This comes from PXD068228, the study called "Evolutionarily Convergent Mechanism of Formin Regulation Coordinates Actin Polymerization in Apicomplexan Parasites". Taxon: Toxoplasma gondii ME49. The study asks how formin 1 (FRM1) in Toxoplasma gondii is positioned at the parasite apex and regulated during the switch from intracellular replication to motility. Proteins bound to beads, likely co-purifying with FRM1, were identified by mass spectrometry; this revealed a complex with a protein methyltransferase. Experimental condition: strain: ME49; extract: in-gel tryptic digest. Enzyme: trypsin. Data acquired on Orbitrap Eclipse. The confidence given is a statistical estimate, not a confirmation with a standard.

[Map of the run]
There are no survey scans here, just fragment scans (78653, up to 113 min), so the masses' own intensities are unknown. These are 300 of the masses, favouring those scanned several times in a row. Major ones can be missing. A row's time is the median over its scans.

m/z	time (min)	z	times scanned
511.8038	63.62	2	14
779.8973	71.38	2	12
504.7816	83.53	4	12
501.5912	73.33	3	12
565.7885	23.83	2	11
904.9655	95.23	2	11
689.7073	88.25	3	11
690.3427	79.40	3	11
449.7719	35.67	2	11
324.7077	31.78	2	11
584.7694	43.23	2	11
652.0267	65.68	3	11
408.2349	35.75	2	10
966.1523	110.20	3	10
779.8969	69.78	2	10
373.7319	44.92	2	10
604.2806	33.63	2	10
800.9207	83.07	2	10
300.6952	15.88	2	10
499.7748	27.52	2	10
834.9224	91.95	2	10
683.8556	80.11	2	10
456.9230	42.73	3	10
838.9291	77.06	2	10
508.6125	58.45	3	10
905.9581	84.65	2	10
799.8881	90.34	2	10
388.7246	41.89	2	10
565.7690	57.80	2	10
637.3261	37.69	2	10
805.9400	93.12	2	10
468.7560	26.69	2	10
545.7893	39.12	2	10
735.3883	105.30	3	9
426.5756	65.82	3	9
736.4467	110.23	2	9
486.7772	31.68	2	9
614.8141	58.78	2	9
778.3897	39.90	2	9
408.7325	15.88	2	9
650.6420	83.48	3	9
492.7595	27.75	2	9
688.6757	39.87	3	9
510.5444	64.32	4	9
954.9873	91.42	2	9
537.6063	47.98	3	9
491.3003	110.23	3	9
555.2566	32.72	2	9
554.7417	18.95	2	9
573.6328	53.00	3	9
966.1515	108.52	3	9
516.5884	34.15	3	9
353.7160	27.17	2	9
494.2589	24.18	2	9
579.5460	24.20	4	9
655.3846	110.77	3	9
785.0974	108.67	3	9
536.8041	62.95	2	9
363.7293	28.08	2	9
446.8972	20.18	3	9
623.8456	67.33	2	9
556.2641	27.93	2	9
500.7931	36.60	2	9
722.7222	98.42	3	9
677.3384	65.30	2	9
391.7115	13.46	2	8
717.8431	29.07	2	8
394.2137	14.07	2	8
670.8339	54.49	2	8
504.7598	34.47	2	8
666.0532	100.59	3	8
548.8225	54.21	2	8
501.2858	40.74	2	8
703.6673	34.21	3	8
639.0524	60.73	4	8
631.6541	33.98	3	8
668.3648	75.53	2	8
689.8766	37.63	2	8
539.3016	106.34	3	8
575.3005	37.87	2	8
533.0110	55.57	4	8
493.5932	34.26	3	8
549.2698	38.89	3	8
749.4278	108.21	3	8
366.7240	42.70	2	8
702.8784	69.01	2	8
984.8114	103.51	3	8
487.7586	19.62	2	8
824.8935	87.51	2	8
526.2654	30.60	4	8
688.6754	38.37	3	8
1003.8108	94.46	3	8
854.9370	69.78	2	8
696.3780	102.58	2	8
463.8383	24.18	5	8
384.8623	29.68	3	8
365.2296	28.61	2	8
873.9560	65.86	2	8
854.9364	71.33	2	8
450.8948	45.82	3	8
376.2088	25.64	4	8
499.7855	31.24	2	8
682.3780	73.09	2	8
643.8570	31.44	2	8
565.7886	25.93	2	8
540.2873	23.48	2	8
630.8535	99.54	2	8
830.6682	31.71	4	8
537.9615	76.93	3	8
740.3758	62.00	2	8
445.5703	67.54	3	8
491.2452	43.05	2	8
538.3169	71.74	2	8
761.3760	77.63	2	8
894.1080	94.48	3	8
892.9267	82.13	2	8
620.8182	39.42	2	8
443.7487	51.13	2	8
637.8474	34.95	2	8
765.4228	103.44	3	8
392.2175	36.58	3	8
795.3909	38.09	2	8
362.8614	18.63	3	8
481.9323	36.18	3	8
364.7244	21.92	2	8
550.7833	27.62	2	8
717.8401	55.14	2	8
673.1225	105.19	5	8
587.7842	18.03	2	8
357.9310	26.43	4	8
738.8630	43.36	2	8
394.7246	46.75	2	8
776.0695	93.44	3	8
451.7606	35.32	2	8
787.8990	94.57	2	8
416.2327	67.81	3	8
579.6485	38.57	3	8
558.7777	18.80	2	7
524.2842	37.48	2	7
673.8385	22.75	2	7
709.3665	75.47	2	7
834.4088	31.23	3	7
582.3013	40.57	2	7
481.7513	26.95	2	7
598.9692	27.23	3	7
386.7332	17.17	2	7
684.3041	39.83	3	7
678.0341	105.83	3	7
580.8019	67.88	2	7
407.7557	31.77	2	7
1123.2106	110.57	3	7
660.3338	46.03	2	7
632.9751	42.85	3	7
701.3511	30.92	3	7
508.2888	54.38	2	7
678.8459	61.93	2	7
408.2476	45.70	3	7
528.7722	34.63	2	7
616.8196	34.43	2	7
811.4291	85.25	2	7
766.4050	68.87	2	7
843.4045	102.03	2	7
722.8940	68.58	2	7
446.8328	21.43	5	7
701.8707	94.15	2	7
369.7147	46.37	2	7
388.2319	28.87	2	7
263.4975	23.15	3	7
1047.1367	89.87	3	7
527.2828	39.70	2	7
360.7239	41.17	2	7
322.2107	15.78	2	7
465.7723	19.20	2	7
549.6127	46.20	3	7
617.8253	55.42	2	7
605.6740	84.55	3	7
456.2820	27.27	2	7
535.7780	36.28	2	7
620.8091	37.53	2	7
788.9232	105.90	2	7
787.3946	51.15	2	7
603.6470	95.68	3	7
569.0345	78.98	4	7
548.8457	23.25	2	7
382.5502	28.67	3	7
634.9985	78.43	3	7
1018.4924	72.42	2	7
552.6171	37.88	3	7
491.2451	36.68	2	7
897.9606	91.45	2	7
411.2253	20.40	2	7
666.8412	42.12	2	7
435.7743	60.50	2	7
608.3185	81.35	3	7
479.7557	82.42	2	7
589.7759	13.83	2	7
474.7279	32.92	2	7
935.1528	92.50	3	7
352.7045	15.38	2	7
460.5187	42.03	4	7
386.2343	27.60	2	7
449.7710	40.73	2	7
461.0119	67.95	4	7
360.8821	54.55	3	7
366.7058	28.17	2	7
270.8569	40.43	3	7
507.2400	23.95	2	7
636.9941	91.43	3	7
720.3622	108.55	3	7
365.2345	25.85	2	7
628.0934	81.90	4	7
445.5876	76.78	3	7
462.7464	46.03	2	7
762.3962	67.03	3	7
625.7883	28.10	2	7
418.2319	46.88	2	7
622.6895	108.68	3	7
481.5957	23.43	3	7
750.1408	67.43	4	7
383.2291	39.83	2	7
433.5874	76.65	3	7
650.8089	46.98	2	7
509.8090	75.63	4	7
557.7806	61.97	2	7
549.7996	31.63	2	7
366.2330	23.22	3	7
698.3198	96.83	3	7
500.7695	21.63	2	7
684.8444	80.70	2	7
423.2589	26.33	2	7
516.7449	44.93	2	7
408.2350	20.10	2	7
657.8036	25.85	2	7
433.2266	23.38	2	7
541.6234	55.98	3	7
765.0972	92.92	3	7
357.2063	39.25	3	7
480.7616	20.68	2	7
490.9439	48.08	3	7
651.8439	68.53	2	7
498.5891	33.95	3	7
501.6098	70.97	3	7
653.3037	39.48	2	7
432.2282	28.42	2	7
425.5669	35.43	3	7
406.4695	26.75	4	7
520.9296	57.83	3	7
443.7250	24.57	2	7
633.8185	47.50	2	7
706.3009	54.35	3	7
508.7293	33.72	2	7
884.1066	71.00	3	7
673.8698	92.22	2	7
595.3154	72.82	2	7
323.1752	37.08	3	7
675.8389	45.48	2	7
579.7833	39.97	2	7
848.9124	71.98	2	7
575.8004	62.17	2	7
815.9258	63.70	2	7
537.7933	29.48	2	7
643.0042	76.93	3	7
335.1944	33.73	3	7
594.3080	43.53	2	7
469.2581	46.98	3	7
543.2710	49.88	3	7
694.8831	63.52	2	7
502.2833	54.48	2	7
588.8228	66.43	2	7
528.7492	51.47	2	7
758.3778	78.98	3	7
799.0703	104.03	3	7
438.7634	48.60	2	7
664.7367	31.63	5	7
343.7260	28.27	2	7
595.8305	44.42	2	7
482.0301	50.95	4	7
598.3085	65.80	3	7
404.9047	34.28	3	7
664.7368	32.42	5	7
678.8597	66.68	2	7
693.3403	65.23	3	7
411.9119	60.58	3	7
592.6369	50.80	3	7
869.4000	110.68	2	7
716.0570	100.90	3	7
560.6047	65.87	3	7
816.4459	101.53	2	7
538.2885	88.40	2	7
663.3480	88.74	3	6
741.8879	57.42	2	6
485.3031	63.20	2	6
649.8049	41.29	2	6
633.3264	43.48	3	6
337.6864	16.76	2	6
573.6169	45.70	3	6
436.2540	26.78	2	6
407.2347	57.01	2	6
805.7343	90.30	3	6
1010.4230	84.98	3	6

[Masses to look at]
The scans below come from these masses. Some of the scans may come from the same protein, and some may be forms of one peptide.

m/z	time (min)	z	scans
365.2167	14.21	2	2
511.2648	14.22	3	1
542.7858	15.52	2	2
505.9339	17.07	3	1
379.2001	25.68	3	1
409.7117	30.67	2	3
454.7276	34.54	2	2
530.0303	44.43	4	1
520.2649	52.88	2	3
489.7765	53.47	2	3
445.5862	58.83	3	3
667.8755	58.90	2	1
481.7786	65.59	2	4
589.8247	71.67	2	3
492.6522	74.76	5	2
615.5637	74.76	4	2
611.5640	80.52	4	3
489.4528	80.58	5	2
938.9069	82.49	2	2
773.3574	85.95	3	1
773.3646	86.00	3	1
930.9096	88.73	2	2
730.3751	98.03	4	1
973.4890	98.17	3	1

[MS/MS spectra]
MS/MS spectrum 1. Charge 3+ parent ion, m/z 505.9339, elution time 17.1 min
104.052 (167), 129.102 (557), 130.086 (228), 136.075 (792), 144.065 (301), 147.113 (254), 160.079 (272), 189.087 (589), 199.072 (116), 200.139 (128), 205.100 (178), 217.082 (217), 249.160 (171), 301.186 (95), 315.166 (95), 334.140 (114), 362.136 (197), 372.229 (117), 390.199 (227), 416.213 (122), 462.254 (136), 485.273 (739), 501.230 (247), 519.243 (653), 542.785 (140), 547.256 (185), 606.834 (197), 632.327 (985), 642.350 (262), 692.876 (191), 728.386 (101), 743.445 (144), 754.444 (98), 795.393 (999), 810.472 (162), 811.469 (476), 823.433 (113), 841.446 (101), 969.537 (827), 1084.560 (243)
Identified fragments: 104.052: immonium M, 129.102: y(1)-H2O, 130.086: y(1)-NH3, 147.113: y(1), 205.100: a(2), 301.186: internal TAK, 315.166: internal AKD, 372.229: y(6)++, 416.213: internal TAKD, 462.254: y(12)+++, 485.273: y(8)++, 542.785: y(9)++, 547.256: b(5), 606.834: y(10)++, 642.350: y(11)++, 692.876: y(12)++, 743.445: y(6), 969.537: y(8), 1084.560: y(9)
Top hit: MTAKDPEERPTLK (very strong)

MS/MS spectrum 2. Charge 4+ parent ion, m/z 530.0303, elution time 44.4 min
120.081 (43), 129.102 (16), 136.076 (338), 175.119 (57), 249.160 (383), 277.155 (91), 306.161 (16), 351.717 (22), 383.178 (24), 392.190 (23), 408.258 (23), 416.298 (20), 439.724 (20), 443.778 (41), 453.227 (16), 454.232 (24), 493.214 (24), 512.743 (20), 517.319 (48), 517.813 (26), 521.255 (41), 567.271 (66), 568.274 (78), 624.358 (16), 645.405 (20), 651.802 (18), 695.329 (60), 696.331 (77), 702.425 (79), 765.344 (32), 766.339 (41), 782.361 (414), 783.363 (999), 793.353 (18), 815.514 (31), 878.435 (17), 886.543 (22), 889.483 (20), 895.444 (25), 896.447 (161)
Identified fragments: 120.081: immonium F, 175.119: y(1), 351.717: y(6)++, 383.178: b(7)-H2O++, 392.190: b(7)++, 408.258: y(7)++, 416.298: y(3), 443.778: y(8)++, 493.214: b(9)++, 624.358: y(11)++, 645.405: y(5), 651.802: b(12)++, 702.425: y(6), 766.339: b(7)-NH3, 783.363: b(7), 815.514: y(7), 886.543: y(8)
Top hit: ATDHTEKSDVFALGQTLKR (very strong)
Looks chimeric with: YLSQNFMR (2+), giving 277.155: b(2), 306.161: y(2), 453.227: y(3), 567.271: y(4), 695.329: y(5), 782.361: y(6), 895.444: y(7)

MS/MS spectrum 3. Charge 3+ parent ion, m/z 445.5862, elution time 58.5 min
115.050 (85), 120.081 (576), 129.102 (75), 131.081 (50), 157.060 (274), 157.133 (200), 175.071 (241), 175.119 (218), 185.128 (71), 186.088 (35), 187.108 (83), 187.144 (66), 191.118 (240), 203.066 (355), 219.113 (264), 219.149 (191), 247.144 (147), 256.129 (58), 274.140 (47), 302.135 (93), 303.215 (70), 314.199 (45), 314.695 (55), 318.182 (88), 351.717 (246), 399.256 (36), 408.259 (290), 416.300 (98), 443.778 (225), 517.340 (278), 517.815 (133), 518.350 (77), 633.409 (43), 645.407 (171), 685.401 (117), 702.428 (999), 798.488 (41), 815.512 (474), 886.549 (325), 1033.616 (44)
Relative to scan 2, this peptide measures about 782.36 Da lighter. Shared peaks include that scan's y(3), y(5), y(6), y(6)++, y(7), y(7)++, y(8) and y(8)++.
Identified fragments: 120.081: immonium F, 157.133: internal AL-CO, 175.071: a(2), 175.119: y(1), 185.128: internal AL, 186.088: internal GQ, 191.118: internal FA-CO, 203.066: b(2), 219.113: internal FA, 219.149: internal VF-CO, 247.144: internal VF, 274.140: a(3), 302.135: b(3), 303.215: y(2), 314.199: y(5)-H2O++, 314.695: y(5)-NH3++, 318.182: internal VFA, 351.717: y(6)++, 399.256: y(7)-H2O++, 408.259: y(7)++, 416.300: y(3), 443.778: y(8)++, 645.407: y(5), 685.401: y(6)-NH3, 702.428: y(6), 798.488: y(7)-NH3, 815.512: y(7), 886.549: y(8), 1033.616: y(9)
Top hit: SDVFALGQTLKR (very strong)

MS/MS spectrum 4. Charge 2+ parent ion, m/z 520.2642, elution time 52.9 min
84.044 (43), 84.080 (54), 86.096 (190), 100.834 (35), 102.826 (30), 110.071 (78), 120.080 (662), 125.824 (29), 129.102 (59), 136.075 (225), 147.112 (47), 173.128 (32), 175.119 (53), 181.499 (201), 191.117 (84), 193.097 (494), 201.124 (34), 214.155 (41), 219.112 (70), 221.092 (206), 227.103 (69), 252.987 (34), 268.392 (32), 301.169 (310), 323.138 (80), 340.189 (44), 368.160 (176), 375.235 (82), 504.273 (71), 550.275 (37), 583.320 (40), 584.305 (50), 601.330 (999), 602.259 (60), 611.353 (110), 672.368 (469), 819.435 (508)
Identified fragments: 84.044: immonium E-H2O, 86.096: immonium L/I, 120.080: immonium F, 136.075: immonium Y, 173.128: internal LS-CO, 175.119: y(1), 191.117: internal FA-CO, 193.097: a(2), 201.124: internal LS, 219.112: internal FA, 221.092: b(2), 227.103: internal PE, 301.169: y(5)++, 340.189: internal PEL, 368.160: b(3), 375.235: y(3), 504.273: y(4), 583.320: y(5)-H2O, 584.305: y(5)-NH3, 601.330: y(5), 672.368: y(6), 819.435: y(7)
Top hit: GYFAPELSR (very strong)

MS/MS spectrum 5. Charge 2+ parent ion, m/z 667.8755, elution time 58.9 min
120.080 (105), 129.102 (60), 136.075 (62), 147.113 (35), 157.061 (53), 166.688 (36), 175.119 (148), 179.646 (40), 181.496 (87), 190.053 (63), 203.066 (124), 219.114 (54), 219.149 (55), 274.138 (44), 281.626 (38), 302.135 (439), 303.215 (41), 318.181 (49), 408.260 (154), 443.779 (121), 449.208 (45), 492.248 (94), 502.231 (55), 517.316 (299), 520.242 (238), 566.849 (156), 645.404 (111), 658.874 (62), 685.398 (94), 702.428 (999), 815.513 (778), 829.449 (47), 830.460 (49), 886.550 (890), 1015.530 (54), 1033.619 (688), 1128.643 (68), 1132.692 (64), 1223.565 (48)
The same neutral mass as scan 3, at another charge and at about the same time. The peaks in common include scan 3's y(2), y(5), y(6), y(7), y(7)++, y(8), y(8)++ and y(9).
Identified fragments: 120.080: immonium F, 175.119: y(1), 203.066: b(2), 219.114: internal FA, 274.138: a(3), 302.135: b(3), 303.215: y(2), 318.181: internal VFA, 408.260: y(7)++, 443.779: y(8)++, 449.208: b(4), 492.248: a(5), 502.231: b(5)-H2O, 517.316: y(9)++, 520.242: b(5), 566.849: y(10)++, 645.404: y(5), 658.874: parent-H2O++, 685.398: y(6)-NH3, 702.428: y(6), 815.513: y(7), 886.550: y(8), 1033.619: y(9), 1132.692: y(10)
Top hit: SDVFALGQTLKR (very strong)

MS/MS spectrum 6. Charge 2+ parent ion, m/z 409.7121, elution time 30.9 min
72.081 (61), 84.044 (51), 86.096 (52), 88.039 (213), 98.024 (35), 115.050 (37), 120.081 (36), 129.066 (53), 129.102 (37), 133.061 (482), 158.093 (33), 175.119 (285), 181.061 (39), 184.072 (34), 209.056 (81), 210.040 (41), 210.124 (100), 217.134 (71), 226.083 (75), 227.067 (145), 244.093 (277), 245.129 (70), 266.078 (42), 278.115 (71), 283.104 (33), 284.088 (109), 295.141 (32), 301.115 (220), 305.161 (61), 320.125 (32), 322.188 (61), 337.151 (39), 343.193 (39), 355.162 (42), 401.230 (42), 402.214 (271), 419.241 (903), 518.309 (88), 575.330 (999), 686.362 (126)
Identified fragments: 72.081: immonium V, 84.044: immonium Q-NH3, 88.039: a(1), 120.081: immonium F, 158.093: y(1)-NH3, 175.119: y(1), 217.134: internal PF-CO, 226.083: b(2)-H2O, 227.067: b(2)-NH3, 244.093: b(2), 245.129: internal PF, 283.104: b(3)-H2O, 284.088: b(3)-NH3, 301.115: b(3), 305.161: y(2)-NH3, 322.188: y(2), 401.230: y(3)-H2O, 402.214: y(3)-NH3, 419.241: y(3), 518.309: y(4), 575.330: y(5), 686.362: y(6)-NH3
Top hit: DQGVPFR (very strong)

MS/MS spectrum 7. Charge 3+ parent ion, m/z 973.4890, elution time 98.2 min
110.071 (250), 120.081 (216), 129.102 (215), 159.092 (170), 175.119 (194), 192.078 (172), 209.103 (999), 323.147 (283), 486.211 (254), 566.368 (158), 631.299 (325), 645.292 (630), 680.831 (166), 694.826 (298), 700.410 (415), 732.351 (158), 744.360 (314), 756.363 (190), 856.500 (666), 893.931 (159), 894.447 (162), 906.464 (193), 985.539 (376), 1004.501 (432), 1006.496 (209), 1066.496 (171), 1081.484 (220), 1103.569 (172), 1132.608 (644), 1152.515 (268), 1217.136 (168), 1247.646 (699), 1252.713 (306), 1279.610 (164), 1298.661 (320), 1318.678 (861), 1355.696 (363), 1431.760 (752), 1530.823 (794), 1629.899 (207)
Identified fragments: 110.071: immonium H, 120.081: immonium F, 175.119: y(1), 209.103: b(2), 323.147: b(3), 486.211: b(4), 645.292: b(11)++, 694.826: b(12)++, 700.410: y(6), 732.351: b(6), 744.360: b(13)++, 856.500: y(8), 893.931: b(16)++, 985.539: y(9), 1132.608: y(10), 1152.515: b(10), 1217.136: y(22)++, 1247.646: y(11), 1298.661: y(23)++, 1318.678: y(12), 1355.696: y(24)++, 1431.760: y(13), 1530.823: y(14), 1629.899: y(15)
Top hit: AHNYFVTFDGHVVLADFEGVGVLQQR (very strong)

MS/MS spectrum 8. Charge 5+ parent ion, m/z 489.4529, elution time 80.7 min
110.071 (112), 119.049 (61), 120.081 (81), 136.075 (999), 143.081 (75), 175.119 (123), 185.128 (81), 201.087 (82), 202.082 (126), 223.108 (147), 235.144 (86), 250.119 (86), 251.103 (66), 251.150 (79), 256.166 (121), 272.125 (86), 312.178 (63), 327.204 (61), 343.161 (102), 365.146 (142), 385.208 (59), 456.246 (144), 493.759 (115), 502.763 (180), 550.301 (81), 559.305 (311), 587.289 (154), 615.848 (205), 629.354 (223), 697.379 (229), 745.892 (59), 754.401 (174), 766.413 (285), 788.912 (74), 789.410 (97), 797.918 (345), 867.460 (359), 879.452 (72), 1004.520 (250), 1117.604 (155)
Identified fragments: 110.071: immonium H, 120.081: immonium F, 136.075: immonium Y, 143.081: internal AA, 175.119: y(1), 185.128: b(2), 201.087: internal AE, 202.082: internal SN, 223.108: internal YS-CO, 251.103: internal YS, 251.150: internal LH, 256.166: b(3), 272.125: internal AAE, 312.178: y(2), 327.204: b(4), 343.161: internal AAAE, 365.146: internal YSN, 456.246: b(5), 493.759: y(8)-H2O++, 502.763: y(8)++, 550.301: y(9)-H2O++, 559.305: y(9)++, 587.289: b(6), 615.848: y(10)++, 629.354: y(5), 697.379: y(11)++, 745.892: y(12)-NH3++, 754.401: y(12)++, 766.413: y(6), 788.912: y(13)-H2O++, 789.410: y(13)-NH3++, 797.918: y(13)++, 867.460: y(7), 879.452: y(14)++, 1004.520: y(8), 1117.604: y(9)
Top hit: LAAAEMVYSNYILHTHGFLHR (very strong)

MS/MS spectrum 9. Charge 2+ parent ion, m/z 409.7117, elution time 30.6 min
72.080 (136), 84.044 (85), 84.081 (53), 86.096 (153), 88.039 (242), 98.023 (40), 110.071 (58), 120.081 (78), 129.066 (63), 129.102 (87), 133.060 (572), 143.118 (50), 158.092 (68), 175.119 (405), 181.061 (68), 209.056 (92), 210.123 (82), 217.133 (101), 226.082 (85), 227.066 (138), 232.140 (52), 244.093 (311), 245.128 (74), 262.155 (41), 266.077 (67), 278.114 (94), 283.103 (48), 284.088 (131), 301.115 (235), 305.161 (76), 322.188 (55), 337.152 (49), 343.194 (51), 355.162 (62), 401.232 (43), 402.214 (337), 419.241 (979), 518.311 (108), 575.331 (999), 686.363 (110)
Same precursor as scan 6 and at about the same time. The peaks in common include scan 6's b(2), b(3), y(1), y(2), y(3), y(4) and y(5).
Identified fragments: 72.080: immonium V, 84.044: immonium Q-NH3, 88.039: a(1), 120.081: immonium F, 158.092: y(1)-NH3, 175.119: y(1), 217.133: internal PF-CO, 226.082: b(2)-H2O, 227.066: b(2)-NH3, 244.093: b(2), 245.128: internal PF, 283.103: b(3)-H2O, 284.088: b(3)-NH3, 301.115: b(3), 305.161: y(2)-NH3, 322.188: y(2), 401.232: y(3)-H2O, 402.214: y(3)-NH3, 419.241: y(3), 518.311: y(4), 575.331: y(5), 686.363: y(6)-NH3
Top hit: DQGVPFR (very strong)

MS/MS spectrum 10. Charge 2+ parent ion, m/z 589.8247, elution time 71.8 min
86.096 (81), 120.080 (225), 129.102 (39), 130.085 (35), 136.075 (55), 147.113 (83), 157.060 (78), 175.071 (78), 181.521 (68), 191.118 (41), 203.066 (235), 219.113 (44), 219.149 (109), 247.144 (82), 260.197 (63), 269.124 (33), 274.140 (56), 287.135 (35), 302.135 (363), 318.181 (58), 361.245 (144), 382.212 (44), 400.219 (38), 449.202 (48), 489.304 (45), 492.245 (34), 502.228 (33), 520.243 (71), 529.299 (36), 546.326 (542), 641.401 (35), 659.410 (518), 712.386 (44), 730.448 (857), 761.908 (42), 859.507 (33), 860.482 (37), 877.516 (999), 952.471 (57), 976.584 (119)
Relative to scan 5, the neutral mass is about 156.10 Da lighter. Shared peaks include that scan's b(2), b(3), b(4) and b(5). Moved by the same mass: scan 5's y(2) to 147.113 (y(1) here), y(5) to 489.304 (y(4) here), y(6) to 546.326 (y(5) here), y(7) to 659.410 (y(6) here), y(8) to 730.448 (y(7) here).
Identified fragments: 86.096: immonium L/I, 120.080: immonium F, 129.102: y(1)-H2O, 130.085: y(1)-NH3, 147.113: y(1), 175.071: a(2), 191.118: internal FA-CO, 203.066: b(2), 219.113: internal FA, 219.149: internal VF-CO, 247.144: internal VF, 260.197: y(2), 269.124: internal GQT-H2O, 274.140: a(3), 287.135: internal GQT, 302.135: b(3), 318.181: internal VFA, 361.245: y(3), 400.219: internal LGQT, 449.202: b(4), 489.304: y(4), 492.245: a(5), 502.228: b(5)-H2O, 520.243: b(5), 529.299: y(5)-NH3, 546.326: y(5), 641.401: y(6)-H2O, 659.410: y(6), 730.448: y(7), 859.507: y(8)-H2O, 860.482: y(8)-NH3, 877.516: y(8), 976.584: y(9)
Top hit: SDVFALGQTLK (very strong)

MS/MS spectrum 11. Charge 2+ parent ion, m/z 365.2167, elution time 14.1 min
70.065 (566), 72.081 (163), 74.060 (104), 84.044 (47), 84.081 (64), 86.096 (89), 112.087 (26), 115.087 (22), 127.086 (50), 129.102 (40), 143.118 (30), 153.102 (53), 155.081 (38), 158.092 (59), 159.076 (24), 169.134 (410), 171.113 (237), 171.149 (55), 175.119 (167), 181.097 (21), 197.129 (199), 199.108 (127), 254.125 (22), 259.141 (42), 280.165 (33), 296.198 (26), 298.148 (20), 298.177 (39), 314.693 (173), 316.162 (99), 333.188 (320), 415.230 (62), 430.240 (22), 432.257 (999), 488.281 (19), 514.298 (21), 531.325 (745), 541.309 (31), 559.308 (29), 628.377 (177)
Identified fragments: 70.065: immonium P, 72.081: immonium V, 74.060: a(1), 112.087: immonium R-NH3, 158.092: y(1)-NH3, 159.076: internal GT, 169.134: internal PV-CO, 171.113: a(2), 175.119: y(1), 181.097: b(2)-H2O, 197.129: internal PV, 199.108: b(2), 259.141: y(2)-NH3, 280.165: b(3)-H2O, 296.198: internal PVV, 298.177: b(3), 314.693: y(6)++, 316.162: y(3)-NH3, 333.188: y(3), 415.230: y(4)-NH3, 432.257: y(4), 514.298: y(5)-NH3, 531.325: y(5), 628.377: y(6)
Top hit: TPVVGTR (very strong)

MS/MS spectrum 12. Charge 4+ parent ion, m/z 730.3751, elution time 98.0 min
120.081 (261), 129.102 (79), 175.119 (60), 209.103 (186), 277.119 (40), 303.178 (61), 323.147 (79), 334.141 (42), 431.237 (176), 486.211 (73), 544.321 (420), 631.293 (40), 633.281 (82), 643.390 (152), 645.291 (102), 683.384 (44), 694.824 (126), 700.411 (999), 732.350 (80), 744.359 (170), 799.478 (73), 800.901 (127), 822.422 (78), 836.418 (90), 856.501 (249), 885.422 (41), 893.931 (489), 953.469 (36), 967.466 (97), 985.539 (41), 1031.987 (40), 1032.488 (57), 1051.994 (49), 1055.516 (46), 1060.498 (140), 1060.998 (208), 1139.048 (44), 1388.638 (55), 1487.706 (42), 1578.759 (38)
Same neutral mass as scan 7, in a different charge state and at about the same time. Shared peaks include scan 7's b(11)++, b(12)++, b(13)++, b(16)++, y(1), y(6), y(8) and y(9).
Identified fragments: 120.081: immonium F, 175.119: y(1), 209.103: b(2), 277.119: internal FE, 303.178: y(2), 323.147: b(3), 334.141: internal ADF, 431.237: y(3), 486.211: b(4), 544.321: y(4), 633.281: b(5), 643.390: y(5), 645.291: b(11)++, 683.384: y(6)-NH3, 694.824: b(12)++, 700.411: y(6), 732.350: b(6), 744.359: b(13)++, 799.478: y(7), 800.901: b(14)++, 836.418: b(15)++, 856.501: y(8), 885.422: b(16)-NH3++, 893.931: b(16)++, 967.466: b(17)++, 985.539: y(9), 1031.987: b(18)++, 1032.488: b(18)++ 13C, 1051.994: b(19)-NH3++, 1060.498: b(19)++, 1060.998: b(19)++ 13C, 1388.638: b(12), 1487.706: b(13)
Top hit: AHNYFVTFDGHVVLADFEGVGVLQQR (strong)

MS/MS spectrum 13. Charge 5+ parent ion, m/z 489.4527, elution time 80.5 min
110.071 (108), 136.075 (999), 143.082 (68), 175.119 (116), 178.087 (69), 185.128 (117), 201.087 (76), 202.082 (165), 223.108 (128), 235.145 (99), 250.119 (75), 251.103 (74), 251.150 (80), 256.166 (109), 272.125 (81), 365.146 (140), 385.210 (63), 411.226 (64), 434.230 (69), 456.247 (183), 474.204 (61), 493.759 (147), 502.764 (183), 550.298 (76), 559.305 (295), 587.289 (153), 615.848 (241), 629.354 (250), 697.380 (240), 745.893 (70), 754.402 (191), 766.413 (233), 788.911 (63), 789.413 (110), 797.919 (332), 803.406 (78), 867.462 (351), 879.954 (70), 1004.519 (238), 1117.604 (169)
Same precursor as scan 8 and at about the same time. Shared peaks include scan 8's y(8), y(8)++, y(9), y(9)++, y(10)++, y(11)++, y(12)++ and y(13)++.
Identified fragments: 110.071: immonium H, 136.075: immonium Y, 143.082: internal AA, 175.119: y(1), 185.128: b(2), 201.087: internal AE, 202.082: internal SN, 223.108: internal YS-CO, 251.103: internal YS, 251.150: internal LH, 256.166: b(3), 272.125: internal AAE, 365.146: internal YSN, 434.230: y(7)++, 456.247: b(5), 493.759: y(8)-H2O++, 502.764: y(8)++, 550.298: y(9)-H2O++, 559.305: y(9)++, 587.289: b(6), 615.848: y(10)++, 629.354: y(5), 697.380: y(11)++, 745.893: y(12)-NH3++, 754.402: y(12)++, 766.413: y(6), 788.911: y(13)-H2O++, 789.413: y(13)-H2O++ 13C, 797.919: y(13)++, 867.462: y(7), 1004.519: y(8), 1117.604: y(9)
Top hit: LAAAEMVYSNYILHTHGFLHR (very strong)

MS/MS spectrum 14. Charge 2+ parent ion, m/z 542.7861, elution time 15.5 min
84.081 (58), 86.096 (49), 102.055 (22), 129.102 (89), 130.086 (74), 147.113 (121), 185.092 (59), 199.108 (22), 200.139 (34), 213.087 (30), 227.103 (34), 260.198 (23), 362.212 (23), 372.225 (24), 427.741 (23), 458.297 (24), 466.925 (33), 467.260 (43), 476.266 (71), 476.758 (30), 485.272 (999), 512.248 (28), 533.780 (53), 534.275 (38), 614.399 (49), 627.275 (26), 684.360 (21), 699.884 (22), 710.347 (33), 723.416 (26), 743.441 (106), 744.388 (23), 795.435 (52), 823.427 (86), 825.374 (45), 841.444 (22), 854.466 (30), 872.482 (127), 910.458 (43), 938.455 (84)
Against scan 1, the neutral mass is about 431.22 Da lighter. Recurring here: that scan's y(1), y(6), y(6)++ and y(8)++.
Identified fragments: 84.081: immonium K-NH3, 86.096: immonium L/I, 102.055: immonium E, 129.102: y(1)-H2O, 130.086: y(1)-NH3, 147.113: y(1), 185.092: a(2), 199.108: internal PT, 213.087: b(2), 227.103: internal PE, 260.198: y(2), 372.225: y(6)++, 427.741: y(7)-H2O++, 458.297: y(4), 476.266: y(8)-H2O++, 476.758: y(8)-NH3++, 485.272: y(8)++, 512.248: internal PEER, 533.780: parent-H2O++, 534.275: parent-NH3++, 614.399: y(5), 627.275: b(5), 710.347: internal PEERPT, 743.441: y(6), 825.374: b(7), 854.466: y(7)-H2O, 872.482: y(7), 910.458: a(8), 938.455: b(8)
Top hit: DPEERPTLK (very strong)

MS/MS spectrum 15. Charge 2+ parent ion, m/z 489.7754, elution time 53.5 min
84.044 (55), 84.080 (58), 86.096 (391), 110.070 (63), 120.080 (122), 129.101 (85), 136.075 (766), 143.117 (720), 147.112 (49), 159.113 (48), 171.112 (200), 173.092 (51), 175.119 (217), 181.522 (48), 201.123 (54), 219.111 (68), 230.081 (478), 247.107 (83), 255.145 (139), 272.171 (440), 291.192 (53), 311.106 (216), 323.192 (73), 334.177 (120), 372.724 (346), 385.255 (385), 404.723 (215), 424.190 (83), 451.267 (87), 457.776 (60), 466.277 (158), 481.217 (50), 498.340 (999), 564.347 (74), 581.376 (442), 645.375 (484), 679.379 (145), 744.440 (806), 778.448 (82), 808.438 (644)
Identified fragments: 86.096: immonium L/I, 136.075: immonium Y, 143.117: a(2), 171.112: b(2), 175.119: y(1), 255.145: y(2)-NH3, 272.171: y(2), 291.192: y(5)-CH4SO++, 311.106: internal YM(ox), 323.192: y(5)++, 334.177: b(3), 372.724: y(6)-CH4SO++, 385.255: y(3), 404.723: y(6)++, 424.190: internal YM(ox)I, 457.776: parent-CH4SO++, 498.340: y(4), 581.376: y(5)-CH4SO, 645.375: y(5), 744.440: y(6)-CH4SO, 808.438: y(6)
Top hit: AVYM(ox)ILPR (very strong)
Looks chimeric with: EAVDILYR (2+), giving 451.267: y(3), 564.347: y(4), 679.379: y(5), 778.448: y(6)

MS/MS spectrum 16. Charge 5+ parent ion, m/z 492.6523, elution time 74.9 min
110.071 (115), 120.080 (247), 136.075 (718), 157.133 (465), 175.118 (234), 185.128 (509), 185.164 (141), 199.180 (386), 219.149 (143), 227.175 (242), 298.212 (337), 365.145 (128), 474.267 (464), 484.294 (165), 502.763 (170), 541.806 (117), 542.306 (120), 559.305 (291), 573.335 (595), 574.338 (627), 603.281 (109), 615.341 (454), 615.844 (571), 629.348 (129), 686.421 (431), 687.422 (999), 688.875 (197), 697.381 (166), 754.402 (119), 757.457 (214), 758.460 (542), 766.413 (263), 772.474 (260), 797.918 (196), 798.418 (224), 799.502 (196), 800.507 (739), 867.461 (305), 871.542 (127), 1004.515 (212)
Compared with scan 8, the neutral mass is about 16.00 Da heavier. Recurring here: scan 8's y(7), y(8), y(8)++, y(9)++, y(10)++, y(11)++, y(12)++ and y(13)++. Moved by the same mass: that scan's b(6) to 603.281.
Identified fragments: 110.071: immonium H, 120.080: immonium F, 136.075: immonium Y, 157.133: a(2), 175.118: y(1), 185.128: b(2), 365.145: internal YSN, 502.763: y(8)++, 559.305: y(9)++, 603.281: b(6), 615.844: y(10)++, 629.348: y(5), 688.875: y(11)-NH3++, 697.381: y(11)++, 754.402: y(12)++, 766.413: y(6), 797.918: y(13)++, 798.418: y(13)++ 13C, 867.461: y(7), 1004.515: y(8)
Top hit: LAAAEM(ox)VYSNYILHTHGFLHR (very strong)

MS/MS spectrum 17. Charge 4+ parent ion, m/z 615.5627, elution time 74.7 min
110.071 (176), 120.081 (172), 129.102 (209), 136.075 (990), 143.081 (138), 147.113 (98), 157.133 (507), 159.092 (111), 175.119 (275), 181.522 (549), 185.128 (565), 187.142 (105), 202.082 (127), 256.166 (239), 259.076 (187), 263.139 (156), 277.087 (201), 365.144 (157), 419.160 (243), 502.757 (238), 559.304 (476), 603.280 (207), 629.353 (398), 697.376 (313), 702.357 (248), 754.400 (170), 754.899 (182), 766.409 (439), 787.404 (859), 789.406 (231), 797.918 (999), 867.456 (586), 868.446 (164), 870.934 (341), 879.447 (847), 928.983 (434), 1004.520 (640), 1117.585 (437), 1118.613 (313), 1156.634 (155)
Same neutral mass as scan 16, at another charge and at about the same time. Recurring here: scan 16's y(6), y(7), y(8), y(8)++, y(9)++, y(11)++, y(12)++ and y(13)++.
Identified fragments: 110.071: immonium H, 120.081: immonium F, 136.075: immonium Y, 143.081: internal AA, 157.133: a(2), 175.119: y(1), 185.128: b(2), 202.082: internal SN, 256.166: b(3), 259.076: internal EM(ox)-H2O, 263.139: internal VY, 277.087: internal EM(ox), 365.144: internal YSN, 419.160: internal AAEM(ox), 502.757: y(8)++, 559.304: y(9)++, 603.280: b(6), 629.353: y(5), 697.376: y(11)++, 702.357: b(7), 754.400: y(12)++, 754.899: y(12)++ 13C, 766.409: y(6), 789.406: y(13)-NH3++, 797.918: y(13)++, 867.456: y(7), 870.934: y(14)-NH3++, 879.447: y(14)++, 928.983: y(15)++, 1004.520: y(8)
Top hit: LAAAEM(ox)VYSNYILHTHGFLHR (very strong)

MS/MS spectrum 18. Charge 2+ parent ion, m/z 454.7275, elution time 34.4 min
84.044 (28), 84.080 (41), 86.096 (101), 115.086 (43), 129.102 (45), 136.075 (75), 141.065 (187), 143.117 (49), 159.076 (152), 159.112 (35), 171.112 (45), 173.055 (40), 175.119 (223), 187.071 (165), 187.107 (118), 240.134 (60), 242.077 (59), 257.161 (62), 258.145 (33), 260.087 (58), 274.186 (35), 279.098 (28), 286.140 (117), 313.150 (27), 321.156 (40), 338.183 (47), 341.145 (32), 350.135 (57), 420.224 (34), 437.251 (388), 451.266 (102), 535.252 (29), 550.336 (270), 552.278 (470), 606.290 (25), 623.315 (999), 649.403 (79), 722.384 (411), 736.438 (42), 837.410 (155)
Identified fragments: 136.075: immonium Y, 143.117: internal VA-CO, 159.076: a(2), 171.112: internal VA, 175.119: y(1), 187.071: b(2), 257.161: y(2)-NH3, 258.145: a(3), 274.186: y(2), 279.098: internal DY, 286.140: b(3), 350.135: internal ADY, 420.224: y(3)-NH3, 437.251: y(3), 535.252: y(4)-NH3, 552.278: y(4), 606.290: y(5)-NH3, 623.315: y(5), 722.384: y(6), 837.410: y(7)
Top hit: ADVADYVR (very strong)
Looks chimeric with: DGSVVIYR (2+), giving 173.055: b(2), 260.087: b(3), 338.183: y(2), 451.266: y(3), 550.336: y(4), 649.403: y(5), 736.438: y(6)

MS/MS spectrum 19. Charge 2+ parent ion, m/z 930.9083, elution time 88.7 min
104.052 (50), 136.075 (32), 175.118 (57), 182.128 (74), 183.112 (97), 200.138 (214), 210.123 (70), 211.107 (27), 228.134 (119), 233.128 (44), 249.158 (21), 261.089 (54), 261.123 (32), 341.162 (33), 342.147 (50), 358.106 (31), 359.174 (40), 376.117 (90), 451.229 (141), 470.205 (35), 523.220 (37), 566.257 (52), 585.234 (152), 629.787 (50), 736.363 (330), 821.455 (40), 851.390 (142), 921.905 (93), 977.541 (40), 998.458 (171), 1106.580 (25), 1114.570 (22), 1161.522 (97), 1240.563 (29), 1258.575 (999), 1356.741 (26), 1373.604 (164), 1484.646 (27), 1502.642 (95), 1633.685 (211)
Identified fragments: 104.052: immonium M, 136.075: immonium Y, 175.118: y(1), 200.138: a(2), 210.123: b(2)-H2O, 211.107: b(2)-NH3, 228.134: b(2), 233.128: internal PY-CO, 261.089: internal ME, 261.123: internal PY, 341.162: b(3)-H2O, 342.147: b(3)-NH3, 358.106: internal MED-H2O, 359.174: b(3), 376.117: internal MED, 451.229: y(3), 470.205: b(4)-H2O, 523.220: internal DPYF, 566.257: y(4), 585.234: b(5)-H2O, 629.787: y(10)++, 736.363: y(6), 851.390: y(7), 921.905: parent-H2O++, 998.458: y(8), 1161.522: y(9), 1240.563: y(10)-H2O, 1258.575: y(10), 1373.604: y(11), 1484.646: y(12)-H2O, 1502.642: y(12), 1633.685: y(13)
Top hit: QVMEDPYFDGIDFER (very strong)

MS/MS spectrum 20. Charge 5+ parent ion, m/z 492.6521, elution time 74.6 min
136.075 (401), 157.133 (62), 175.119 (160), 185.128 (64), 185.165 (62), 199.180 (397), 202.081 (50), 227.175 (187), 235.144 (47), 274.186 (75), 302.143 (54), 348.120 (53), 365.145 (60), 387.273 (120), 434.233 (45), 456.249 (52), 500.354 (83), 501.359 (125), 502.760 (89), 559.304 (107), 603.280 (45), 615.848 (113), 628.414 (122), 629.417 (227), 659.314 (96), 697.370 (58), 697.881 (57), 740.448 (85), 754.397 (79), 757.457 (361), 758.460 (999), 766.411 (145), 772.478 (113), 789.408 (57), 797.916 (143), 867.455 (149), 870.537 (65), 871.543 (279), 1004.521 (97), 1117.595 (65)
Same precursor as scan 16 and at about the same time. Shared peaks include that scan's y(7), y(8), y(8)++, y(9)++, y(10)++, y(11)++, y(12)++ and y(13)++.
Identified fragments: 136.075: immonium Y, 157.133: a(2), 175.119: y(1), 185.128: b(2), 348.120: internal AEM(ox), 365.145: internal YSN, 434.233: y(7)++, 456.249: b(5), 502.760: y(8)++, 559.304: y(9)++, 603.280: b(6), 615.848: y(10)++, 697.370: y(11)++, 754.397: y(12)++, 766.411: y(6), 789.408: y(13)-NH3++, 797.916: y(13)++, 867.455: y(7), 1004.521: y(8), 1117.595: y(9)
Top hit: LAAAEM(ox)VYSNYILHTHGFLHR (very strong)

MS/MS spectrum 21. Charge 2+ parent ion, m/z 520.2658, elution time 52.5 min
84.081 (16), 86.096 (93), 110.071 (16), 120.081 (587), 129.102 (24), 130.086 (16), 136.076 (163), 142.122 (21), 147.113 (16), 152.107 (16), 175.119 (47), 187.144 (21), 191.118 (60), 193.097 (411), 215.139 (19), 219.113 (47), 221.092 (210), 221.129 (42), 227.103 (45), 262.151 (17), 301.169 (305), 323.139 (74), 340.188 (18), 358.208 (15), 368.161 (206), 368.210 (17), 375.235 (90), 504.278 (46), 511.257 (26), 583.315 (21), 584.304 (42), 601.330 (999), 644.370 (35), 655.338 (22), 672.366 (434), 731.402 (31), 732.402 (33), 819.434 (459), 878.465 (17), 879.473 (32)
Same precursor as scan 4 and at about the same time. Recurring here: that scan's b(3), y(1), y(3), y(4), y(5), y(5)++, y(6) and y(7).
Identified fragments: 86.096: immonium L/I, 120.081: immonium F, 136.076: immonium Y, 175.119: y(1), 191.118: internal FA-CO, 193.097: a(2), 219.113: internal FA, 221.092: b(2), 227.103: internal PE, 262.151: y(2), 301.169: y(5)++, 340.188: internal PEL, 358.208: y(3)-NH3, 368.161: b(3), 375.235: y(3), 504.278: y(4), 511.257: parent-H2O++, 583.315: y(5)-H2O, 584.304: y(5)-NH3, 601.330: y(5), 655.338: y(6)-NH3, 672.366: y(6), 819.434: y(7)
Top hit: GYFAPELSR (very strong)

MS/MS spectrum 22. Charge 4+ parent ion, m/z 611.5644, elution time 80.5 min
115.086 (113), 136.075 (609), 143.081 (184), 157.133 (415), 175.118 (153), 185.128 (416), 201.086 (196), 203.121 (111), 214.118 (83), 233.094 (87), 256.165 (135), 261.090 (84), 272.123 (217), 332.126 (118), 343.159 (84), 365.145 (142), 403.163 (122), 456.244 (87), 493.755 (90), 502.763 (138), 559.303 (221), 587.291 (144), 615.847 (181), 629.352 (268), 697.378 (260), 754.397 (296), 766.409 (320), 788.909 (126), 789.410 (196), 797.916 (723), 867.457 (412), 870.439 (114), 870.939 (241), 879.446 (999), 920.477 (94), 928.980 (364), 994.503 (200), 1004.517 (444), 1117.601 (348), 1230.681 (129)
Same neutral mass as scan 8, at another charge and at about the same time. The peaks in common include that scan's y(8)++, y(9), y(9)++, y(10)++, y(11)++, y(12)++, y(13)++ and y(14)++.
Identified fragments: 115.086: internal AA-CO, 136.075: immonium Y, 143.081: internal AA, 157.133: a(2), 175.118: y(1), 185.128: b(2), 201.086: internal AE, 214.118: internal AAA, 233.094: internal EM-CO, 256.165: b(3), 261.090: internal EM, 272.123: internal AAE, 332.126: internal AEM, 343.159: internal AAAE, 365.145: internal YSN, 403.163: internal AAEM, 456.244: b(5), 493.755: y(8)-H2O++, 502.763: y(8)++, 559.303: y(9)++, 587.291: b(6), 615.847: y(10)++, 629.352: y(5), 697.378: y(11)++, 754.397: y(12)++, 766.409: y(6), 797.916: y(13)++, 867.457: y(7), 870.439: y(14)-H2O++, 870.939: y(14)-NH3++, 879.446: y(14)++, 928.980: y(15)++, 994.503: y(16)++, 1004.517: y(8), 1117.601: y(9), 1230.681: y(10)
Top hit: LAAAEMVYSNYILHTHGFLHR (very strong)

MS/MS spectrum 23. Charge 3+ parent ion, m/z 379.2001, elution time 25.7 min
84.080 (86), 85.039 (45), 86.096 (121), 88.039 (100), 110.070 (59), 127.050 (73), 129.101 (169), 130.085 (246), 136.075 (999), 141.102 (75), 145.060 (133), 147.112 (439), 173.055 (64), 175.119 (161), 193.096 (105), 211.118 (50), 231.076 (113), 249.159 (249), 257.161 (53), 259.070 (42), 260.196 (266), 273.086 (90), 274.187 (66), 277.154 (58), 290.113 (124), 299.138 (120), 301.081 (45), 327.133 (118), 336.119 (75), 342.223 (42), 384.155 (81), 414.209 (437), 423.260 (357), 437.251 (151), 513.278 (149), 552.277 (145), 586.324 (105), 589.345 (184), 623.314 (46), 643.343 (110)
Compared with scan 18, this peptide measures about 227.14 Da heavier. Recurring here: that scan's y(1), y(2), y(3), y(4) and y(5). Moved by the same mass: that scan's b(2) to 414.209 (b(4) here), b(3) to 513.278 (b(5) here).
Identified fragments: 88.039: immonium D, 136.075: immonium Y, 175.119: y(1), 211.118: b(2)-NH3, 257.161: y(2)-NH3, 274.187: y(2), 414.209: b(4), 437.251: y(3), 513.278: b(5), 552.277: y(4), 623.314: y(5)
Top hit: ARADVADYVR (very strong)

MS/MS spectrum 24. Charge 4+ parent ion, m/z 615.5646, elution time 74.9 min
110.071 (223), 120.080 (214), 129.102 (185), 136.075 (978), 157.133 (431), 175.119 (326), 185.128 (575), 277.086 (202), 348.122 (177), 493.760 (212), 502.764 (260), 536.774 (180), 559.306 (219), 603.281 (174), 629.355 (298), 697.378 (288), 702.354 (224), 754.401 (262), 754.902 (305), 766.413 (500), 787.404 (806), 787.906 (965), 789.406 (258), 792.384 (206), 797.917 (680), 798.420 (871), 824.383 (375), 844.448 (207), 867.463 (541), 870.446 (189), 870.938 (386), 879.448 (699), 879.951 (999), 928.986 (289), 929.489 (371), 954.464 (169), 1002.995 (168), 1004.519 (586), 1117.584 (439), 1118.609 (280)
Same neutral mass as scan 16, at another charge and at about the same time. The peaks in common include scan 16's y(6), y(7), y(8), y(8)++, y(9)++, y(11)++, y(12)++ and y(13)++.
Identified fragments: 110.071: immonium H, 120.080: immonium F, 136.075: immonium Y, 157.133: a(2), 175.119: y(1), 185.128: b(2), 277.086: internal EM(ox), 348.122: internal AEM(ox), 493.760: y(8)-H2O++, 502.764: y(8)++, 559.306: y(9)++, 603.281: b(6), 629.355: y(5), 697.378: y(11)++, 702.354: b(7), 754.401: y(12)++, 754.902: y(12)++ 13C, 766.413: y(6), 789.406: y(13)-NH3++, 797.917: y(13)++, 798.420: y(13)++ 13C, 867.463: y(7), 870.446: y(14)-H2O++, 870.938: y(14)-NH3++, 879.448: y(14)++, 879.951: y(14)++ 13C, 928.986: y(15)++, 929.489: y(15)++ 13C, 1004.519: y(8)
Top hit: LAAAEM(ox)VYSNYILHTHGFLHR (very strong)

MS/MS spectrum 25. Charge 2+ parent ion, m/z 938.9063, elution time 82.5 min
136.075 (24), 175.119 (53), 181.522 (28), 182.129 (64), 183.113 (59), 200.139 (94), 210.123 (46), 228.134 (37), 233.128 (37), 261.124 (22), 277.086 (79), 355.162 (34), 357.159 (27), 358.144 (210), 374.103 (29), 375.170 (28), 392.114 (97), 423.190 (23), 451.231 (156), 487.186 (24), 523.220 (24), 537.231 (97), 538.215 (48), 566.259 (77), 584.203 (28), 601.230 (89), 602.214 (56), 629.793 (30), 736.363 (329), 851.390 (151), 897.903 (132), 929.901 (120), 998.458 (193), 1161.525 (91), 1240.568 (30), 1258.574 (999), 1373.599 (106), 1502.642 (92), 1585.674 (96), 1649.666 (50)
Relative to scan 19, the neutral mass is about 16.00 Da heavier. The peaks in common include that scan's y(6), y(7), y(8), y(9), y(10), y(10)++, y(11) and y(12). Moved by the same mass: that scan's b(3) to 375.170, y(13) to 1649.666.
Identified fragments: 136.075: immonium Y, 175.119: y(1), 200.139: a(2), 210.123: b(2)-H2O, 228.134: b(2), 233.128: internal PY-CO, 261.124: internal PY, 277.086: internal M(ox)E, 357.159: b(3)-H2O, 358.144: b(3)-NH3, 374.103: internal M(ox)ED-H2O, 375.170: b(3), 392.114: internal M(ox)ED, 451.231: y(3), 487.186: b(4)-NH3, 523.220: internal DPYF, 566.259: y(4), 601.230: b(5)-H2O, 602.214: b(5)-NH3, 629.793: y(10)++, 736.363: y(6), 851.390: y(7), 929.901: parent-H2O++, 998.458: y(8), 1161.525: y(9), 1240.568: y(10)-H2O, 1258.574: y(10), 1373.599: y(11), 1502.642: y(12), 1585.674: y(13)-CH4SO, 1649.666: y(13)
Top hit: QVM(ox)EDPYFDGIDFER (very strong)

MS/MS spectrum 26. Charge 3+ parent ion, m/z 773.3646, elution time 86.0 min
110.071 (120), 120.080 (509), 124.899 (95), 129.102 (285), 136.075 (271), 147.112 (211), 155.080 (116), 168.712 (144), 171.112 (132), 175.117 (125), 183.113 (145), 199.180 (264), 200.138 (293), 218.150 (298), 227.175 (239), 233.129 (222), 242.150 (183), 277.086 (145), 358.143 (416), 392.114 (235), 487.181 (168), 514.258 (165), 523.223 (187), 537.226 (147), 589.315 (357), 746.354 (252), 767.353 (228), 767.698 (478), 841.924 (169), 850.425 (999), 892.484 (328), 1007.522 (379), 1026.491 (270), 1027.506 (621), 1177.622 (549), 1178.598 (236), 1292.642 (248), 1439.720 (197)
Relative to scan 25, this peptide measures about 441.27 Da heavier. Shifted by that mass, divided by the ion's charge: scan 25's y(4) to 1007.522 (y(8) here), y(6) to 1177.622 (y(10) here), y(7) to 1292.642 (y(11) here), y(8) to 1439.720 (y(12) here), y(10)++ to 850.425 (y(14)++ here).
Identified fragments: 120.080: immonium F, 129.102: y(1)-H2O, 136.075: immonium Y, 147.112: y(1), 171.112: internal GI, 200.138: a(2), 218.150: y(2), 277.086: internal M(ox)E, 358.143: b(3)-NH3, 392.114: internal M(ox)ED, 487.181: b(4)-NH3, 523.223: internal DPYF, 589.315: y(10)++, 767.353: parent-H2O+++, 767.698: parent-NH3+++, 850.425: y(14)++, 892.484: y(7), 1007.522: y(8), 1177.622: y(10), 1292.642: y(11), 1439.720: y(12)
Top hit: QVM(ox)EDPYFDGIDFERLEAK (strong)

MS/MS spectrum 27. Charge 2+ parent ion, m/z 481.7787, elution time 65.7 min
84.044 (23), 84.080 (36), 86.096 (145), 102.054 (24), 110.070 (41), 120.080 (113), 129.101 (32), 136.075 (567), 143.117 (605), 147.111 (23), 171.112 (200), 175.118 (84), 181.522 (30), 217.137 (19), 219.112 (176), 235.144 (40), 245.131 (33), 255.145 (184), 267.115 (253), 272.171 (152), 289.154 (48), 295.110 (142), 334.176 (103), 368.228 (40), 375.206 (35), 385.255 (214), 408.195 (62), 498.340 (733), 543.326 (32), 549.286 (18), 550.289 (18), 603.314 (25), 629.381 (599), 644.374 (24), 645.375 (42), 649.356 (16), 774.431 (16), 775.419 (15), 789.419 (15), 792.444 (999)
Against scan 15, the neutral mass is about 15.99 Da lighter. Shared peaks include that scan's b(2), b(3), y(1), y(2), y(3) and y(4). Moved by the same mass: scan 15's y(5) to 629.381, y(6) to 792.444.
Identified fragments: 86.096: immonium L/I, 136.075: immonium Y, 143.117: a(2), 171.112: b(2), 175.118: y(1), 217.137: internal MI-CO, 245.131: internal MI, 255.145: y(2)-NH3, 267.115: internal YM-CO, 272.171: y(2), 295.110: internal YM, 334.176: b(3), 368.228: y(3)-NH3, 385.255: y(3), 408.195: internal YMI, 498.340: y(4), 629.381: y(5), 775.419: y(6)-NH3, 792.444: y(6)
Top hit: AVYMILPR (very strong)

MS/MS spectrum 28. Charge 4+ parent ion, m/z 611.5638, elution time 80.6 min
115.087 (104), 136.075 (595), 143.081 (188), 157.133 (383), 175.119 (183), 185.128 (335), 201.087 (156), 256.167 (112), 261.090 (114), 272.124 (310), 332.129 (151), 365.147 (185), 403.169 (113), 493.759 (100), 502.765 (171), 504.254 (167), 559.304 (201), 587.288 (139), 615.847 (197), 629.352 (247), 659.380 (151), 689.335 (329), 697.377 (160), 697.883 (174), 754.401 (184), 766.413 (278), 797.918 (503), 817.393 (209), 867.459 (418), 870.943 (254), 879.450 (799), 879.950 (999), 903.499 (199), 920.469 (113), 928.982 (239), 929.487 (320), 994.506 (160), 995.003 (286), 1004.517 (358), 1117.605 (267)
The same neutral mass as scan 13, at another charge and at about the same time. The peaks in common include scan 13's y(8), y(8)++, y(9), y(9)++, y(10)++, y(11)++, y(12)++ and y(13)++.
Identified fragments: 115.087: internal AA-CO, 136.075: immonium Y, 143.081: internal AA, 157.133: a(2), 175.119: y(1), 185.128: b(2), 201.087: internal AE, 256.167: b(3), 261.090: internal EM, 272.124: internal AAE, 332.129: internal AEM, 365.147: internal YSN, 493.759: y(8)-H2O++, 502.765: y(8)++, 559.304: y(9)++, 587.288: b(6), 615.847: y(10)++, 629.352: y(5), 697.377: y(11)++, 697.883: y(11)++ 13C, 754.401: y(12)++, 766.413: y(6), 797.918: y(13)++, 867.459: y(7), 870.943: y(14)-NH3++, 879.450: y(14)++, 879.950: y(14)++ 13C, 920.469: y(15)-NH3++, 928.982: y(15)++, 929.487: y(15)++ 13C, 994.506: y(16)++, 995.003: y(16)++ 13C, 1004.517: y(8), 1117.605: y(9)
Top hit: LAAAEMVYSNYILHTHGFLHR (very strong)
Looks chimeric with: VPTVVYPFLQGQGQGSR (3+), giving 504.254: y(5), 659.380: b(6), 689.335: y(7), 817.393: y(8), 903.499: b(8)

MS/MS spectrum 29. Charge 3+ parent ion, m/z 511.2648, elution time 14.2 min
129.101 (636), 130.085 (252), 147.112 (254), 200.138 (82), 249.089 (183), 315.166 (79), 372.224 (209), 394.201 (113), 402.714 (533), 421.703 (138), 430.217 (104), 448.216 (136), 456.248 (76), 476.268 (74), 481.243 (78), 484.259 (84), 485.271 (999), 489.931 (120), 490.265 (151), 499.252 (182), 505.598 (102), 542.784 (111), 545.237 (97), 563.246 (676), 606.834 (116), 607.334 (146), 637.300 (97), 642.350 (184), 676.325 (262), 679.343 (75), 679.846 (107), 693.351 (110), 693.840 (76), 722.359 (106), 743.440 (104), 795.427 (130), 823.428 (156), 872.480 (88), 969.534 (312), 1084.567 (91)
Relative to scan 1, this peptide measures about 15.99 Da heavier. The peaks in common include that scan's y(6), y(6)++, y(8), y(8)++, y(9), y(9)++, y(10)++ and y(11)++. Moved by the same mass: that scan's b(5) to 563.246.
Identified fragments: 129.101: y(1)-H2O, 130.085: y(1)-NH3, 147.112: y(1), 200.138: internal AK, 249.089: b(2), 315.166: internal AKD, 372.224: y(6)++, 430.217: b(4)-H2O, 448.216: b(4), 476.268: y(8)-H2O++, 485.271: y(8)++, 489.931: parent-CH4SO+++, 490.265: parent-CH4SO+++ 13C, 499.252: b(5)-CH4SO, 542.784: y(9)++, 545.237: b(5)-H2O, 563.246: b(5), 606.834: y(10)++, 607.334: y(10)++ 13C, 642.350: y(11)++, 743.440: y(6), 872.480: y(7), 969.534: y(8), 1084.567: y(9)
Top hit: M(ox)TAKDPEERPTLK (very strong)

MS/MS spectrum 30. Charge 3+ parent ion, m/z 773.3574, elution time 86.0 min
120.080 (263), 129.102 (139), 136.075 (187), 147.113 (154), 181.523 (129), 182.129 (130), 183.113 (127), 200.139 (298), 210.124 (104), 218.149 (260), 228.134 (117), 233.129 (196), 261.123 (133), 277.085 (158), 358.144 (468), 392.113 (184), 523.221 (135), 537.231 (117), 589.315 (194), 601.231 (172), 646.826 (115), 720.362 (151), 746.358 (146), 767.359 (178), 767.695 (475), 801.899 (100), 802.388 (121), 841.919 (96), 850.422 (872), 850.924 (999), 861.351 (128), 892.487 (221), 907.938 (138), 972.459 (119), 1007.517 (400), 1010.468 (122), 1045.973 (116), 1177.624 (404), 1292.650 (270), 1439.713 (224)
The same precursor as scan 26 and at about the same time. Shared peaks include that scan's y(2), y(7), y(8), y(10), y(10)++, y(11), y(12) and y(14)++.
Identified fragments: 120.080: immonium F, 129.102: y(1)-H2O, 136.075: immonium Y, 147.113: y(1), 200.139: a(2), 210.124: b(2)-H2O, 218.149: y(2), 228.134: b(2), 233.129: internal PY-CO, 261.123: internal PY, 277.085: internal M(ox)E, 358.144: b(3)-NH3, 392.113: internal M(ox)ED, 523.221: internal DPYF, 589.315: y(10)++, 601.231: b(5)-H2O, 646.826: y(11)++, 720.362: y(12)++, 767.359: parent-H2O+++, 767.695: parent-NH3+++, 801.899: y(13)++, 841.919: y(14)-NH3++, 850.422: y(14)++, 850.924: y(14)++ 13C, 861.351: b(7)-H2O, 892.487: y(7), 907.938: y(15)++, 972.459: y(16)++, 1007.517: y(8), 1045.973: y(17)++, 1177.624: y(10), 1292.650: y(11), 1439.713: y(12)
Top hit: QVM(ox)EDPYFDGIDFERLEAK (very strong)

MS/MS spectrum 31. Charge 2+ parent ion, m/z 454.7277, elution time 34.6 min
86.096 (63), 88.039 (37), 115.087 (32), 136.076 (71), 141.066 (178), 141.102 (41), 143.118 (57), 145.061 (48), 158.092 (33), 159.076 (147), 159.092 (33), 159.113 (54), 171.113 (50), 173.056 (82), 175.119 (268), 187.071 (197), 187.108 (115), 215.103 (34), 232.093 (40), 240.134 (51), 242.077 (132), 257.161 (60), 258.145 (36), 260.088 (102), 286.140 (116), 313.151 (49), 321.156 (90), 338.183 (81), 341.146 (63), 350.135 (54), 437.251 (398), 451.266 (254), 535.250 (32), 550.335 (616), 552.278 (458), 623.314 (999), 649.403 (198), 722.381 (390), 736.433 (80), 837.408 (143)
Same precursor as scan 18 and at about the same time. Shared peaks include that scan's b(2), b(3), y(1), y(3), y(4), y(5), y(6) and y(7).
Identified fragments: 88.039: immonium D, 136.076: immonium Y, 143.118: internal VA-CO, 158.092: y(1)-NH3, 159.076: a(2), 171.113: internal VA, 175.119: y(1), 187.071: b(2), 187.108: internal DV-CO, 215.103: internal DV, 257.161: y(2)-NH3, 258.145: a(3), 286.140: b(3), 350.135: internal ADY, 437.251: y(3), 535.250: y(4)-NH3, 552.278: y(4), 623.314: y(5), 722.381: y(6), 837.408: y(7)
Top hit: ADVADYVR (very strong)
Looks chimeric with: DGSVVIYR (2+), giving 173.056: b(2), 260.088: b(3), 338.183: y(2), 451.266: y(3), 550.335: y(4), 649.403: y(5), 736.433: y(6)

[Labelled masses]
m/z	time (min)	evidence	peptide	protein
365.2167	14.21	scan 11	TPVVGTR	ROP35
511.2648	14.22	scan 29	M(ox)TAKDPEERPTLK	ROP35
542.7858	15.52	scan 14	DPEERPTLK	ROP35
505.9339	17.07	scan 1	MTAKDPEERPTLK	ROP35
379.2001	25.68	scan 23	ARADVADYVR	ROP35
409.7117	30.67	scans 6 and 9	DQGVPFR	ROP35
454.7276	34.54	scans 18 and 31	ADVADYVR	ROP35
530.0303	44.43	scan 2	ATDHTEKSDVFALGQTLKR	ROP35
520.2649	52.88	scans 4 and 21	GYFAPELSR	ROP35
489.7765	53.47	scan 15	AVYM(ox)ILPR	ROP35
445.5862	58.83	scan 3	SDVFALGQTLKR	ROP35
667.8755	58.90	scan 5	SDVFALGQTLKR	ROP35
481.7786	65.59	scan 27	AVYMILPR	ROP35
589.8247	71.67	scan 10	SDVFALGQTLK	ROP35
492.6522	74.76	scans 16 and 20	LAAAEM(ox)VYSNYILHTHGFLHR	ROP35
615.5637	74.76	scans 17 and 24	LAAAEM(ox)VYSNYILHTHGFLHR	ROP35
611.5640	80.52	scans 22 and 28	LAAAEMVYSNYILHTHGFLHR	ROP35
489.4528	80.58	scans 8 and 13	LAAAEMVYSNYILHTHGFLHR	ROP35
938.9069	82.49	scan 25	QVM(ox)EDPYFDGIDFER	ROP35
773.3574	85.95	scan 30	QVM(ox)EDPYFDGIDFERLEAK	ROP35
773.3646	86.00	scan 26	QVM(ox)EDPYFDGIDFERLEAK	ROP35
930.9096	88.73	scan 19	QVMEDPYFDGIDFER	ROP35
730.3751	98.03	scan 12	AHNYFVTFDGHVVLADFEGVGVLQQR	ROP35
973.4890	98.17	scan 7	AHNYFVTFDGHVVLADFEGVGVLQQR	ROP35

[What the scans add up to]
- Scans 1, 2, 3, 4, 5, 6, 7, 8, 9, 10, 11, 12, 13, 14, 15, 16, 17, 18, 19, 20, 21, 22, 23, 24, 25, 26, 27, 28, 29, 30 and 31: 15 peptides of Serine/threonine-protein kinase WNG1 (ROP35, A0A7J6K7Y0). These scans cover residues 438-455, 465-485, 489-549 and 573-611 of its 640 residues.